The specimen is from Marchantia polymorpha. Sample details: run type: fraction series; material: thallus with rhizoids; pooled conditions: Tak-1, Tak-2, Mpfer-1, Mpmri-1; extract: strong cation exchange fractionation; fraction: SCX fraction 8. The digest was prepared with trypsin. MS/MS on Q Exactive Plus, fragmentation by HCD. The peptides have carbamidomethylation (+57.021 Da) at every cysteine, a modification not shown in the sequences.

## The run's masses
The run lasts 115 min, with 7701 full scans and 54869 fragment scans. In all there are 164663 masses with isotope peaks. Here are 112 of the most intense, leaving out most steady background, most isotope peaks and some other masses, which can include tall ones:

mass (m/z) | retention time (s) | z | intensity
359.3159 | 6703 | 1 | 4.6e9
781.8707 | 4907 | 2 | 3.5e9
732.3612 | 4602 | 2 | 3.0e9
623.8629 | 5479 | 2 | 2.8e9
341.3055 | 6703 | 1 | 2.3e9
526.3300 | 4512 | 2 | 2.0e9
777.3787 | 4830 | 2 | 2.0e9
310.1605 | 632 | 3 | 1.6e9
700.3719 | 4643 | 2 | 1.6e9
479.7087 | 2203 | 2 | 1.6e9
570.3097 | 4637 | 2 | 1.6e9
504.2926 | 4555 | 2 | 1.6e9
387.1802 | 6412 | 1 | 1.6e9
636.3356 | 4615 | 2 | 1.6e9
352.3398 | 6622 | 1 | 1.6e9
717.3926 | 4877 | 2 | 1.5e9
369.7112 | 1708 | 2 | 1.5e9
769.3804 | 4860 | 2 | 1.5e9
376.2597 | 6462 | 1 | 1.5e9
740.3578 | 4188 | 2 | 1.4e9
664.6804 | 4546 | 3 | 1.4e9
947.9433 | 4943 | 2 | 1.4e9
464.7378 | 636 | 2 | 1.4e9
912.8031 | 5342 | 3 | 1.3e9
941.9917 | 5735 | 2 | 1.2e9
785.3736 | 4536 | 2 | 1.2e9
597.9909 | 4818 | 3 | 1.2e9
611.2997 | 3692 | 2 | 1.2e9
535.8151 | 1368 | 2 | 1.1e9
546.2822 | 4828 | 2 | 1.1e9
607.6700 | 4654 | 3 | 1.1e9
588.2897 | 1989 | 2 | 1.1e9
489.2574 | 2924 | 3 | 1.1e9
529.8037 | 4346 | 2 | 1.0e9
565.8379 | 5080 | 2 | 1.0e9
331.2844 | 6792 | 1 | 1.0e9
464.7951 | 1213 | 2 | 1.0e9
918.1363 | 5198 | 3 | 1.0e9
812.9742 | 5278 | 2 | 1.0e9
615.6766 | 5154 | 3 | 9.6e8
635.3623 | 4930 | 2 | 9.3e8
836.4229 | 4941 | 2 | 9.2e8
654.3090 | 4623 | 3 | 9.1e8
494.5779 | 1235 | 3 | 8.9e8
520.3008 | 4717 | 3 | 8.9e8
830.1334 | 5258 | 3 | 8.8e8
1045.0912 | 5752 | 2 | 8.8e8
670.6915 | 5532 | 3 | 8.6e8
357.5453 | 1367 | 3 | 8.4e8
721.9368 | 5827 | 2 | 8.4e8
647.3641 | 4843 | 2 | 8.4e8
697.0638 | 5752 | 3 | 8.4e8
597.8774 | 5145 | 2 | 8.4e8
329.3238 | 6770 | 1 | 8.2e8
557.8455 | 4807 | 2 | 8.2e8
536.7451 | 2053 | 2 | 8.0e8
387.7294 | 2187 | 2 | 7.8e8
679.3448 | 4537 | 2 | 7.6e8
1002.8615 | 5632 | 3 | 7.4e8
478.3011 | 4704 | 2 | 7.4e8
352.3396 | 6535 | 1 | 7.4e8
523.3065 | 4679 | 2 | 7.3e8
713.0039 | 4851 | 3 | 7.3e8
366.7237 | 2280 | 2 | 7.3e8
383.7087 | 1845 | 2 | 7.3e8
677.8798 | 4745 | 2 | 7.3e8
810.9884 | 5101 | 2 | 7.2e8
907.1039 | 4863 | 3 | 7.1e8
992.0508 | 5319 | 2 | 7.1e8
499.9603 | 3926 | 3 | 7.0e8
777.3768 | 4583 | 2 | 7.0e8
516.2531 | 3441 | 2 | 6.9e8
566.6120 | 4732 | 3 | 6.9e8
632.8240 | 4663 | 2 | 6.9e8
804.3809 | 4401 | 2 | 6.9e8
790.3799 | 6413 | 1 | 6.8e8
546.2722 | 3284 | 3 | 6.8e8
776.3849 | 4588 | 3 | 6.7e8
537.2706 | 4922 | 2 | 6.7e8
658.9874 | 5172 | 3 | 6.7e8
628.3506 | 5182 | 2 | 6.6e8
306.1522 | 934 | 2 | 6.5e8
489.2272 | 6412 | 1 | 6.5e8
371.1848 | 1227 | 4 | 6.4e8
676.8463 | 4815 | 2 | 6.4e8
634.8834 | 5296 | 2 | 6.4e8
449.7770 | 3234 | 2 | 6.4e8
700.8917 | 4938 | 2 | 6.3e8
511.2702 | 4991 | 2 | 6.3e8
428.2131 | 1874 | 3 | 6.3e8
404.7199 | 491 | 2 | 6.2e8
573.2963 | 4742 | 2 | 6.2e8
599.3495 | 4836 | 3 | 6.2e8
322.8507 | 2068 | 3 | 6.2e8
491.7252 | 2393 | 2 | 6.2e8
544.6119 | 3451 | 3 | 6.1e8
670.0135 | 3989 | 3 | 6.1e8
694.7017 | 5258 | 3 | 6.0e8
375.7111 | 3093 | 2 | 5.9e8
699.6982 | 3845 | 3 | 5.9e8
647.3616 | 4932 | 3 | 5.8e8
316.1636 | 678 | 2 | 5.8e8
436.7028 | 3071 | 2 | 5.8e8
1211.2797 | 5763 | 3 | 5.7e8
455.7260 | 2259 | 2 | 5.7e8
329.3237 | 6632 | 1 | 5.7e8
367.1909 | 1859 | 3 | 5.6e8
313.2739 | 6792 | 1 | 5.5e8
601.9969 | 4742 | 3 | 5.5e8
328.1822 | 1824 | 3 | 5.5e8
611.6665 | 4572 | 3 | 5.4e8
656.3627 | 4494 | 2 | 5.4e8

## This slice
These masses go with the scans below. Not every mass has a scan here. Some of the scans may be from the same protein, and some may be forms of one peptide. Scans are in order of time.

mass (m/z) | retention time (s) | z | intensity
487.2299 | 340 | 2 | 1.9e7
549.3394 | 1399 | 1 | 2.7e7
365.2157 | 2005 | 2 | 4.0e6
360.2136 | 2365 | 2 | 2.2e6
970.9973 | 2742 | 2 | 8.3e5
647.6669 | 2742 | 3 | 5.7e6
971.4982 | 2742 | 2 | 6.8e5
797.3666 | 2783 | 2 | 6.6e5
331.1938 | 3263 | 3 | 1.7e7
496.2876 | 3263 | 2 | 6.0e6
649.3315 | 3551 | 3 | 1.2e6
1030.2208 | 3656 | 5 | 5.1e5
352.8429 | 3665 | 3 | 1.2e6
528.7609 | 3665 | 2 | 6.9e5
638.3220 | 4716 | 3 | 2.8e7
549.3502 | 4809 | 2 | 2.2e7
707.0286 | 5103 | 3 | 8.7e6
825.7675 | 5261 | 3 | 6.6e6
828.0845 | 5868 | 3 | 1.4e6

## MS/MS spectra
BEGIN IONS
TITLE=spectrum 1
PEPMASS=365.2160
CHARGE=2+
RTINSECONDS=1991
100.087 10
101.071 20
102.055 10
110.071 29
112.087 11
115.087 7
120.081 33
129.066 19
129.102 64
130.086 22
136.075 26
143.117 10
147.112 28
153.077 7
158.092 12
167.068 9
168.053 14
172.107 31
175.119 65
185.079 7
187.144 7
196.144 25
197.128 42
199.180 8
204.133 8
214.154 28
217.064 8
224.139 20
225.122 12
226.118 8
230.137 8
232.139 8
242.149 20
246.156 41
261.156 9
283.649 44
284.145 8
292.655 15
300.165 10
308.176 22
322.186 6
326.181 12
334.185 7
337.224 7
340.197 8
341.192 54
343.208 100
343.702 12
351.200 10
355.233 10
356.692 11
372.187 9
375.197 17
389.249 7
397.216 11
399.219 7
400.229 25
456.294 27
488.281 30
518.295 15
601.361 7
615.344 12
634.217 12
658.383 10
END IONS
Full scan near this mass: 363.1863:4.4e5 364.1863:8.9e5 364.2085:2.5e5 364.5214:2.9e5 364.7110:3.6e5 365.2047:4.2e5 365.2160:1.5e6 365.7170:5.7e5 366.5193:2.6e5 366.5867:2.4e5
Peaks accounted for: y1 175.119; y2 246.156; y3 375.197; y4 488.281; y5 601.361; y6 658.383; b2 129.066; b3 242.149; b4 355.233; y1-NH3 158.092; b3-H2O 224.139; b4-H2O 337.224; a2 101.071; a3 214.154; imm(E) 102.055; imm(R-NH3) 112.087
Top hit: AGLLEAR
Match probability: 0.99

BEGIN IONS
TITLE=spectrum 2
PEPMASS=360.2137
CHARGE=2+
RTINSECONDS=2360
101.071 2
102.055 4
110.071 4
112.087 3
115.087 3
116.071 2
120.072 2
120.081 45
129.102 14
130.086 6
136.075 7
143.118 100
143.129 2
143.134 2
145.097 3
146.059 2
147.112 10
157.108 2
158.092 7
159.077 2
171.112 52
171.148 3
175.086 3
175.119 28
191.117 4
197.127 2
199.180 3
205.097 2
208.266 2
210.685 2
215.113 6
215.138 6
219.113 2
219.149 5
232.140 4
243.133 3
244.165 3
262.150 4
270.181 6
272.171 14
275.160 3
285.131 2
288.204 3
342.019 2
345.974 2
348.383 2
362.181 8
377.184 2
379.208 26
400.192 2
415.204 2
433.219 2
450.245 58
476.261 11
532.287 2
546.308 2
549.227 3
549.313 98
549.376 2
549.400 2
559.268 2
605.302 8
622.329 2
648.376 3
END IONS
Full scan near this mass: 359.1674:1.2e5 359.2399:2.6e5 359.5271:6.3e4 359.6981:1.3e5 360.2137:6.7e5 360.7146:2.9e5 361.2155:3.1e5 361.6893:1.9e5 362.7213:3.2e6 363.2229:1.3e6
Peaks accounted for: y1 175.119; y2 232.140; y3 379.208; y4 450.245; y5 549.313; y5^2+ 275.160; y6 648.376; b2 171.112; b3 270.181; y1-H2O 157.108; y1-NH3 158.092; y2-NH3 215.113; y3-NH3 362.181; y4-NH3 433.219; y5-NH3 532.287; a2 143.118; int AF-CO 191.117; int FG 205.097; int AF 219.113; imm(R-NH3) 112.087; imm(F) 120.081
Top hit: AVVAFGR
Match probability: 0.99

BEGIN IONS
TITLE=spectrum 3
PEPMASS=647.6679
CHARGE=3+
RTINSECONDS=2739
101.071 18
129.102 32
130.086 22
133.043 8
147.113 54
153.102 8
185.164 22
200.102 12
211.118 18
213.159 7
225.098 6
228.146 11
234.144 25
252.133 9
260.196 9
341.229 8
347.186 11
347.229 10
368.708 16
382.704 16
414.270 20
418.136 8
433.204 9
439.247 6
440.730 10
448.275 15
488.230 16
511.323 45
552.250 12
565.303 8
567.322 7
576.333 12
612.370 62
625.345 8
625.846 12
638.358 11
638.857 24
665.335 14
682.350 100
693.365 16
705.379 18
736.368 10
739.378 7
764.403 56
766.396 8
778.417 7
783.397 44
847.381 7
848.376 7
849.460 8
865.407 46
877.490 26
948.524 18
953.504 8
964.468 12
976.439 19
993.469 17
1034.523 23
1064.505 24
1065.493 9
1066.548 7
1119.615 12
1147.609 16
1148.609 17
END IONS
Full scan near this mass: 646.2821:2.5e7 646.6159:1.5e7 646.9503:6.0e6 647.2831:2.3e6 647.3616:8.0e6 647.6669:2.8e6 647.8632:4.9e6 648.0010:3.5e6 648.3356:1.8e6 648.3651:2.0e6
Peaks accounted for: y1 147.113; y2 234.144; y3 347.229; y4 448.275; y5 576.333; y6 705.379; y7 865.407; y7^2+ 433.204; y8 993.469; y9 1064.505; b2 213.159; b5 565.303; b6 693.365; b6^2+ 347.186; b7 764.403; b7^2+ 382.704; b8 877.490; b8^2+ 439.247; b9 948.524; y1-H2O 129.102; y1-NH3 130.086; y7-NH3 848.376; y8-NH3 976.439; y8-H2O^2+ 488.230; a2 185.164; int QA 200.102; int SH 225.098; int QCE 418.136; imm(Q) 101.071; imm(C(cam)) 133.043
Top hit: VISHQQALAQCEQTLSK
Match probability: 0.99

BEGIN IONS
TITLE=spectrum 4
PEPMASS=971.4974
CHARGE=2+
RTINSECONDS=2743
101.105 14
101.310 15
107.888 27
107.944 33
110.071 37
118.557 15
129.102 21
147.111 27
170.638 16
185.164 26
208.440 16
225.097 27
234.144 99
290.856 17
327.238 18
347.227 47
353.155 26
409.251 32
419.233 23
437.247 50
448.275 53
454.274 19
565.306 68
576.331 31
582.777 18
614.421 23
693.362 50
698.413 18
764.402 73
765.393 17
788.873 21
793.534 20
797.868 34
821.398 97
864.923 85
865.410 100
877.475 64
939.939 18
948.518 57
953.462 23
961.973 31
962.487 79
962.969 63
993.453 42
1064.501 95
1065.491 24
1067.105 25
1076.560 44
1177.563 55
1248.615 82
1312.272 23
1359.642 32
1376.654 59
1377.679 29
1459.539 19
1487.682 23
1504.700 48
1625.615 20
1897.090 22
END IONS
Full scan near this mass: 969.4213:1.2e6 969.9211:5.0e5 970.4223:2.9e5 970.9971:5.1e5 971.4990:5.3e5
Peaks accounted for: y1 147.111; y2 234.144; y3 347.227; y4 448.275; y5 576.331; y7 865.410; y8 993.453; y9 1064.501; y10 1177.563; y11 1248.615; y12 1376.654; y14^2+ 821.398; y15^2+ 864.923; b4 437.247; b5 565.306; b6 693.362; b7 764.402; b8 877.475; b9 948.518; b10 1076.560; b14^2+ 797.868; y1-H2O 129.102; y12-NH3 1359.642; b4-H2O 419.233; b14-H2O^2+ 788.873; a2 185.164; a4 409.251; parent-H2O^2+ 961.973; parent-NH3^2+ 962.487; int SH 225.097; int SHQ 353.155; imm(H) 110.071
Top hit: VISHQQALAQCEQTLSK as its M+1 isotope
Match probability: 0.99

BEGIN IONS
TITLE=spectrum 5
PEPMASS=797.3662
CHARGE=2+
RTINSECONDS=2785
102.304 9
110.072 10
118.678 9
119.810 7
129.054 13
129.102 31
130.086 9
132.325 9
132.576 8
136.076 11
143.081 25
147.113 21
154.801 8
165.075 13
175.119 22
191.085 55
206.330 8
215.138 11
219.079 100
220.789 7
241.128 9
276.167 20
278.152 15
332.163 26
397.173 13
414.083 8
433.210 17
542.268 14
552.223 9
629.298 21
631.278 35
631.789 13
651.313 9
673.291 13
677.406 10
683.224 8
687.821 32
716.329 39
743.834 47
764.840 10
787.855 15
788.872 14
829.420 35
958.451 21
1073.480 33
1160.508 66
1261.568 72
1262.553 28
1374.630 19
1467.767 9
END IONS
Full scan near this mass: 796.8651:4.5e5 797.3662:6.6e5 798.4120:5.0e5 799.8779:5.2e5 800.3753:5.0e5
Peaks accounted for: nothing assigned
Top hit: unassigned

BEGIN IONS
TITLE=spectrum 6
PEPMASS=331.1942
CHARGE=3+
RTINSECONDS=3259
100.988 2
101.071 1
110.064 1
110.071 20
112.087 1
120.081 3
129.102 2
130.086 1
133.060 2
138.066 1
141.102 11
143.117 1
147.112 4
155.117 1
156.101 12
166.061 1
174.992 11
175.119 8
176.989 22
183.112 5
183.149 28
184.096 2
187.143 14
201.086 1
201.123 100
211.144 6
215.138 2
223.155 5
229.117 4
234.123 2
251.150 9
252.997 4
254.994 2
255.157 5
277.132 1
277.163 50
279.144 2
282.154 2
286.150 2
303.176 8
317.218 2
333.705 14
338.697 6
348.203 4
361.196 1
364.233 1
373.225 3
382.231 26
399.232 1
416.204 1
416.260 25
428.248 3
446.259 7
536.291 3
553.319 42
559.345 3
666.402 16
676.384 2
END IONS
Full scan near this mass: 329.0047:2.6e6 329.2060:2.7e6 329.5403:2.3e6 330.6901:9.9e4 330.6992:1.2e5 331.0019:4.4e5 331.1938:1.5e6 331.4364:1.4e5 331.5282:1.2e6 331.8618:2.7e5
Peaks accounted for: y1 175.119; y2 303.176; y3 416.260; y4 553.319; y4^2+ 277.163; y5 666.402; y5^2+ 333.705; y6^2+ 382.231; y6^3+ 255.157; b2 229.117; y2-NH3 286.150; y3-NH3 399.232; y4-NH3 536.291; a2 201.123; int IP-CO 183.149; int IP 211.144; int LH-CO 223.155; int LH 251.150; int PLH 348.203; int LHL 364.233; imm(Q) 101.071; imm(H) 110.071; imm(R-NH3) 112.087
Top hit: DIPLHLQR
Match probability: 0.99

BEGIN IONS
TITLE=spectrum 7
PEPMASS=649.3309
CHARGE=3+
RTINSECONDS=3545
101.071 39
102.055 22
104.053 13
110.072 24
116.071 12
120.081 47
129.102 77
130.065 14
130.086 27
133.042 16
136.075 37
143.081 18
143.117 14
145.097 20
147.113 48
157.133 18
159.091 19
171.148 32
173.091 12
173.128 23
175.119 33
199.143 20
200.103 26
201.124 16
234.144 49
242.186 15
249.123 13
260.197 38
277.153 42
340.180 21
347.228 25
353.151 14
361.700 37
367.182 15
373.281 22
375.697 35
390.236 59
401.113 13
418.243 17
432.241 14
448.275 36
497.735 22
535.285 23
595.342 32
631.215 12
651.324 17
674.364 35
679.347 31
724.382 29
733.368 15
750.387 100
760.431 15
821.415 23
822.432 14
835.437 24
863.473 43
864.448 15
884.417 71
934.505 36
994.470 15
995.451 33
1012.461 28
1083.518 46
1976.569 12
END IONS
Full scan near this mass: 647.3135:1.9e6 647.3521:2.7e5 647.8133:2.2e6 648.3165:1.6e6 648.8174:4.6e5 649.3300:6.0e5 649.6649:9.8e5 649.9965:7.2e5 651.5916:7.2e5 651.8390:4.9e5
Peaks accounted for: y1 147.113; y2 234.144; y3 347.228; y4 448.275; y5 595.342; y6 724.382; y7 884.417; y8 1012.461; y9 1083.518; b2 199.143; b6 679.347; b6^2+ 340.180; b7 750.387; b7^2+ 375.697; b8 863.473; b8^2+ 432.241; b9 934.505; y1-H2O 129.102; y1-NH3 130.086; y8-H2O 994.470; y8-NH3 995.451; y8-H2O^2+ 497.735; b7-NH3 733.368; b7-NH3^2+ 367.182; a2 171.148; int LS-CO 173.128; int QA 200.103; int LS 201.124; int FT 249.123; imm(Q) 101.071; imm(E) 102.055; imm(H) 110.072; imm(F) 120.081; imm(C(cam)) 133.042
Top hit: VVSHQQALAQCEFTLSK
Match probability: 0.99

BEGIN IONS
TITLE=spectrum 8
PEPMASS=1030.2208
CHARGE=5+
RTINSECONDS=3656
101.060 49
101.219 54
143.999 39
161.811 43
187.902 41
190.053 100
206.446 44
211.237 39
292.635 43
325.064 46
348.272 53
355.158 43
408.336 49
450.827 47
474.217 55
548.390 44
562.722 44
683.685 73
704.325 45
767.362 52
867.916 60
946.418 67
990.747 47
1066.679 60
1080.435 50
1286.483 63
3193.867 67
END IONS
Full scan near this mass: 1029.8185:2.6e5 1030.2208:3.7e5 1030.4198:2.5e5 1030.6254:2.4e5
Peaks accounted for: nothing assigned
Top hit: none found

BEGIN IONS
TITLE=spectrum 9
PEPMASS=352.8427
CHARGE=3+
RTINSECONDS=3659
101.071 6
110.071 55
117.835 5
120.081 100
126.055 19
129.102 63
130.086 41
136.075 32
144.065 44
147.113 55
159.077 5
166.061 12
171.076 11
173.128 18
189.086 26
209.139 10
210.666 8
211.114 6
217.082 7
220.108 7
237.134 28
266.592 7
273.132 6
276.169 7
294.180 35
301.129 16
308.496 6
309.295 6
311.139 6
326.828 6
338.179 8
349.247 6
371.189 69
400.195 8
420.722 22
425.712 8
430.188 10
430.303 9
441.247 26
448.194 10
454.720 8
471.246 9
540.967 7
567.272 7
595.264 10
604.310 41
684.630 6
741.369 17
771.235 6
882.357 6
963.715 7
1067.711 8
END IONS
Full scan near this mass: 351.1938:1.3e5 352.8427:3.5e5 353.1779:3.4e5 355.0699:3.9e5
Peaks accounted for: y1 147.113; y2 294.180; y3 441.247; y4 604.310; y5 741.369; y5^2+ 371.189; y6^2+ 420.722; y7^2+ 471.246; b2 217.082; y1-H2O 129.102; y1-NH3 130.086; y2-H2O 276.169; a2 189.086; int VH-CO 209.139; int VH 237.134; int HY-CO 273.132; int HY 301.129; int YF 311.139; int TVH 338.179; int VHY 400.195; int HYF 448.194; int HYFF 595.264; imm(H) 110.071; imm(F) 120.081; imm(Y) 136.075
Top hit: DTVHYFFK
Match probability: 0.99

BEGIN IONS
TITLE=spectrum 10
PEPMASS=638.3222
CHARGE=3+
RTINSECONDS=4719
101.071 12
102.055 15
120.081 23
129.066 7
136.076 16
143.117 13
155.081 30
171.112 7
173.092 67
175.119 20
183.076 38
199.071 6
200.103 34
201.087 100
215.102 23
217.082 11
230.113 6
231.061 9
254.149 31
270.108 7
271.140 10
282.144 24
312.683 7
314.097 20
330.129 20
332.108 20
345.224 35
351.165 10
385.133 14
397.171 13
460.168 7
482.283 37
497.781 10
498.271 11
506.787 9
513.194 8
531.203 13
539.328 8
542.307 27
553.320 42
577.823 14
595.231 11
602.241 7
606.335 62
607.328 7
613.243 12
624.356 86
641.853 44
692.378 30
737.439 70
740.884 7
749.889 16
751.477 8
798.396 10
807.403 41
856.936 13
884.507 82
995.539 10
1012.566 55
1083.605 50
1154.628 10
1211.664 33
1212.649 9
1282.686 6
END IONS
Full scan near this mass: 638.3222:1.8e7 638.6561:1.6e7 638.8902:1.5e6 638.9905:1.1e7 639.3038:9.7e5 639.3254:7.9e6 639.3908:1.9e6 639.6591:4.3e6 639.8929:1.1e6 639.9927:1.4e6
Peaks accounted for: y1 175.119; y3 345.224; y4 482.283; y5 553.320; y6 624.356; y6^2+ 312.683; y7 737.439; y8 884.507; y9 1012.566; y9^2+ 506.787; y10 1083.605; y10^2+ 542.307; y11^2+ 577.823; y12 1211.664; y12^2+ 606.335; y13 1282.686; y13^2+ 641.853; y14^2+ 692.378; y15^2+ 749.889; y16^2+ 807.403; y17^2+ 856.936; b2 201.087; y6-NH3 607.328; y9-NH3 995.539; y9-NH3^2+ 498.271; y15-H2O^2+ 740.884; y16-H2O^2+ 798.396; b2-H2O 183.076; b3-H2O 282.144; b4-H2O 397.171; b6-H2O 613.243; a1 102.055; a2 173.092; int AG 129.066; int AV-CO 143.117; int AV 171.112; int DT-H2O 199.071; int AQ 200.103; int VD 215.102; int DT 217.082; int TAG 230.113; int DD 231.061; int AAQ 271.140; int DDT-H2O 314.097; int VDD 330.129; int DDT 332.108; imm(Q) 101.071; imm(F) 120.081
Top hit: EAVDDTAGAAQFIAAHGIR
Match probability: 0.50
Alternative assignments: EAVDDTAGAAQFIAAHGLR (prob. 0.50)
These differ only by I and L, which have the same mass.

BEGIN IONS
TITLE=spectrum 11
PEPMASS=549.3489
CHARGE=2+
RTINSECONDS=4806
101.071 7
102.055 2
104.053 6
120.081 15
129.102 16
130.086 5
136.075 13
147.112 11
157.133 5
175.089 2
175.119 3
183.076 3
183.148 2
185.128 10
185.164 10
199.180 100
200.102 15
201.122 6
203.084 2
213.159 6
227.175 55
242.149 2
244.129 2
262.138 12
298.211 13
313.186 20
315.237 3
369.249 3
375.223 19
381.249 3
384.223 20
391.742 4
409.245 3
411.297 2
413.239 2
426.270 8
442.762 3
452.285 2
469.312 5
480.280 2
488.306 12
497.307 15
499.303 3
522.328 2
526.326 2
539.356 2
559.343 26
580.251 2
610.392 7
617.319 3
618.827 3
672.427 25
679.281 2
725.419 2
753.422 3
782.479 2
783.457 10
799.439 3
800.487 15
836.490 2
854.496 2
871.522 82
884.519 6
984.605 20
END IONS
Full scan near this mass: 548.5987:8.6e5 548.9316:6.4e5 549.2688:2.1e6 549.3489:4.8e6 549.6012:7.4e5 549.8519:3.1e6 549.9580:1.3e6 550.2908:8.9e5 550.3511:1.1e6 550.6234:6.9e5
Peaks accounted for: y1 147.112; y2 262.138; y3 375.223; y4 488.306; y5 559.343; y6 672.427; y7 800.487; y8 871.522; y9 984.605; b2 227.175; b3 298.211; b4 426.270; b5 539.356; b6 610.392; y1-H2O 129.102; y1-NH3 130.086; y2-H2O 244.129; y7-H2O 782.479; y7-NH3 783.457; y7-H2O^2+ 391.742; y8-NH3 854.496; b4-NH3 409.245; b5-NH3 522.328; a2 199.180; int LA-CO 157.133; int LA 185.128; int AQ 200.102; int QI 242.149; int LAQ 313.186; int AQIA 384.223; int IAIL 411.297; int AILD 413.239; imm(Q) 101.071
Top hit: ILAQIAILDK
Match probability: 0.99

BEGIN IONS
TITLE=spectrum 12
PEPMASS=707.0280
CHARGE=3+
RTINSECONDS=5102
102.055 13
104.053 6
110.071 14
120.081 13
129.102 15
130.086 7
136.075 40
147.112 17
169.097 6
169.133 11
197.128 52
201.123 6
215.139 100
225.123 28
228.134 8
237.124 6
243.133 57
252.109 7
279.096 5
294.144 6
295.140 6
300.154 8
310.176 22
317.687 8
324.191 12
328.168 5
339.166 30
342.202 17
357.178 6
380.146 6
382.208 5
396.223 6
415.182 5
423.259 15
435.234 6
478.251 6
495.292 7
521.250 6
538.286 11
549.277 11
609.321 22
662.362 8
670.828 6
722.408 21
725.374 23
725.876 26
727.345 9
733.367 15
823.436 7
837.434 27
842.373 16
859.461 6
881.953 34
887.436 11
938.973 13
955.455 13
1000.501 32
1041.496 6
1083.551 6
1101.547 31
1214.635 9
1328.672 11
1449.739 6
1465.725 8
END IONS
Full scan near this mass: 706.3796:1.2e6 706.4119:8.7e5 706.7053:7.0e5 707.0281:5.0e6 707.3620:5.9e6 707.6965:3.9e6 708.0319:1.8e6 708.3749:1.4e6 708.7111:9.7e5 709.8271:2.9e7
Peaks accounted for: y1 147.112; y2 310.176; y3 423.259; y4 538.286; y5 609.321; y6 722.408; y7 837.434; y8 1000.501; y9 1101.547; y10 1214.635; y11 1328.672; y12 1465.725; y12^2+ 733.367; y15^2+ 881.953; y16^2+ 938.973; b2 243.133; b3 357.178; y1-H2O 129.102; y1-NH3 130.086; b2-H2O 225.123; b3-H2O 339.166; b8-H2O 887.436; a1 102.055; a2 215.139; int TV 201.123; int LN 228.134; int HN 252.109; int YD 279.096; int DIA 300.154; int TYD 380.146; int DIAD 415.182; int PTVH 435.234; int PTVHN 549.277; int PTVHNI 662.362; imm(H) 110.071; imm(Y) 136.075
Top hit: ELNPTVHNITYDIADLYK
Match probability: 0.99

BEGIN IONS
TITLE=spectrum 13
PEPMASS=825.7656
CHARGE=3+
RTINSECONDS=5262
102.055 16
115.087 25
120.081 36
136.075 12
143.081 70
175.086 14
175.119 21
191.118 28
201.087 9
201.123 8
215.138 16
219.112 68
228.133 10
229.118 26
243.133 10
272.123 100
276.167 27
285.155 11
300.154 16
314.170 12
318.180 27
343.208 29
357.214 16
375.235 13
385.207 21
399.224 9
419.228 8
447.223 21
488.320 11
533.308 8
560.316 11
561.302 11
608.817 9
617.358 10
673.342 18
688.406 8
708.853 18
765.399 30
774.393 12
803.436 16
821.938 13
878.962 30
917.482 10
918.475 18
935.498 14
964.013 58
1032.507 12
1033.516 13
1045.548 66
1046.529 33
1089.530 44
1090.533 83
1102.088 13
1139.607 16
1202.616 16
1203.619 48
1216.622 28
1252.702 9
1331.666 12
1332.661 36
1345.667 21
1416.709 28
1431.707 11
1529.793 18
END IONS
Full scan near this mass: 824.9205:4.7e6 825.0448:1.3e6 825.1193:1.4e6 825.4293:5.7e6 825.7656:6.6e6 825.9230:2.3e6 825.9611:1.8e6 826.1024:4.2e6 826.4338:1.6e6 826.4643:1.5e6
Peaks accounted for: y1 175.119; y2 276.167; y3 375.235; y5 560.316; y6 688.406; y7 803.436; y9 1046.529; y11 1216.622; y11^2+ 608.817; y12 1345.667; y12^2+ 673.342; y13 1416.709; y13^2+ 708.853; y14 1529.793; y14^2+ 765.399; y15^2+ 821.938; y16^2+ 878.962; y17^2+ 935.498; y18^2+ 964.013; y19^2+ 1045.548; y20^2+ 1102.088; b2 143.081; b3 272.123; b4 385.207; a2 115.087; a4 357.214; int AE 201.087; int VT 201.123; int EI-CO 215.138; int LN 228.133; int EI 243.133; int GLN 285.155; int EGI 300.154; int AEI 314.170; imm(E) 102.055; imm(Y) 136.075
Top hit: AAEIYGLNILAEGIQDDKANVTR as its M+1 isotope
Match probability: 0.99

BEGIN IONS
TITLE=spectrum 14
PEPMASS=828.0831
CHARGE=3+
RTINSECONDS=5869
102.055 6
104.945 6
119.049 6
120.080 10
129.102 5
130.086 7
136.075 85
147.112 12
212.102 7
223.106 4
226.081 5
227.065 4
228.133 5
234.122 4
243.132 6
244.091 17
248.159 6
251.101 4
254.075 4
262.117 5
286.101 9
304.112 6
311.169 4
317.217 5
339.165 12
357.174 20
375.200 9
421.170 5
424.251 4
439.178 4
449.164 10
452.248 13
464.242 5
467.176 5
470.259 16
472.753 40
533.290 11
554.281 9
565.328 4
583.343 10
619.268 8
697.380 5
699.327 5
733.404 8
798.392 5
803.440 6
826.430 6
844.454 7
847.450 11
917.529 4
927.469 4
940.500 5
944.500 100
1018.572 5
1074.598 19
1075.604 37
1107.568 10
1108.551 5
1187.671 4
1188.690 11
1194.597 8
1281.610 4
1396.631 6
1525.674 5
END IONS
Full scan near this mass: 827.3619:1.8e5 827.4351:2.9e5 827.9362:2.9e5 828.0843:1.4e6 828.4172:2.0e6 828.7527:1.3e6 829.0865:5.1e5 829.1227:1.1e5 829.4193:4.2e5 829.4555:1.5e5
Peaks accounted for: y1 147.112; y3 317.217; y5 533.290; y7 733.404; y8 847.450; y9 944.500; y9^2+ 472.753; y10 1107.568; y10^2+ 554.281; y11 1194.597; b2 244.091; b3 357.174; b4 470.259; b5 583.343; b6 697.380; b7 844.454; y1-H2O 129.102; y1-NH3 130.086; y9-NH3 927.469; y9-NH3^2+ 464.242; b2-H2O 226.081; b2-NH3 227.065; b3-H2O 339.165; b4-H2O 452.248; b5-H2O 565.328; b8-NH3 940.500; a1 102.055; int PN 212.102; int SY-CO 223.106; int NL 228.133; int NF-CO 234.122; int LE 243.132; int SY 251.101; int NF 262.117; int INF 375.200; imm(F) 120.080; imm(Y) 136.075
Top hit: ENLLINFLEDSSYPNSLSEAVK
Match probability: 0.99

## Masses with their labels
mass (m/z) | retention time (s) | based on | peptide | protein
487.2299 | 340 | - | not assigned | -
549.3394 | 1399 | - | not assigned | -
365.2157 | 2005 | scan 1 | AGLLEAR | Thioredoxin domain-containing protein (A0A176VGI6)
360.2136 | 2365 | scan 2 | AVVAFGR | Thioredoxin domain-containing protein (A0A176VGI6)
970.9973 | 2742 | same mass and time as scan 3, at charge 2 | VISHQQALAQCEQTLSK | Arogenate dehydratase (A0A176VH86)
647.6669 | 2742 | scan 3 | VISHQQALAQCEQTLSK | Arogenate dehydratase (A0A176VH86)
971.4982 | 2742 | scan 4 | VISHQQALAQCEQTLSK as its M+1 isotope | Arogenate dehydratase (A0A176VH86)
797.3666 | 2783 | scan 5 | not assigned | -
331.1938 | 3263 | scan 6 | DIPLHLQR | Secretory carrier-associated membrane protein (A0A176W508)
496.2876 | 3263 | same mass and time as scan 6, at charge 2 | DIPLHLQR | Secretory carrier-associated membrane protein (A0A176W508)
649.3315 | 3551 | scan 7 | VVSHQQALAQCEFTLSK | a variant or close relative of Arogenate dehydratase (A0A176VH86)
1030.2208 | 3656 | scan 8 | not assigned | -
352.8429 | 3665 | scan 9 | DTVHYFFK | Thioredoxin domain-containing protein (A0A176VGI6)
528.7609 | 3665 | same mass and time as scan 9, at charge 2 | DTVHYFFK | Thioredoxin domain-containing protein (A0A176VGI6)
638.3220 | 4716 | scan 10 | EAVDDTAGAAQFIAAHGIR (I or L uncertain) | Arogenate dehydratase (A0A176VH86)
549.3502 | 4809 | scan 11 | ILAQIAILDK | rpl20
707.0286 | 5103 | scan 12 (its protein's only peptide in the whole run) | ELNPTVHNITYDIADLYK | Enhancer of rudimentary homolog (A0A176VFZ6) (rests on one peptide)
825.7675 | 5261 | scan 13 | AAEIYGLNILAEGIQDDKANVTR as its M+1 isotope | Arogenate dehydratase (A0A176VH86)
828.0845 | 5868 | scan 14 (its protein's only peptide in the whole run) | ENLLINFLEDSSYPNSLSEAVK | protein-serine/threonine phosphatase (A0A176WEL5) (rests on one peptide)

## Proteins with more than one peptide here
- Scans 1, 2 and 9: 3 peptides of Thioredoxin domain-containing protein (AXG93_960s1180, A0A176VGI6). These scans cover residues 147-153, 164-170 and 275-282 of its 368 residues.
- Scans 3, 4, 7, 10 and 13: 4 peptides of Arogenate dehydratase (AXG93_4010s1270, A0A176VH86) or of its close relatives.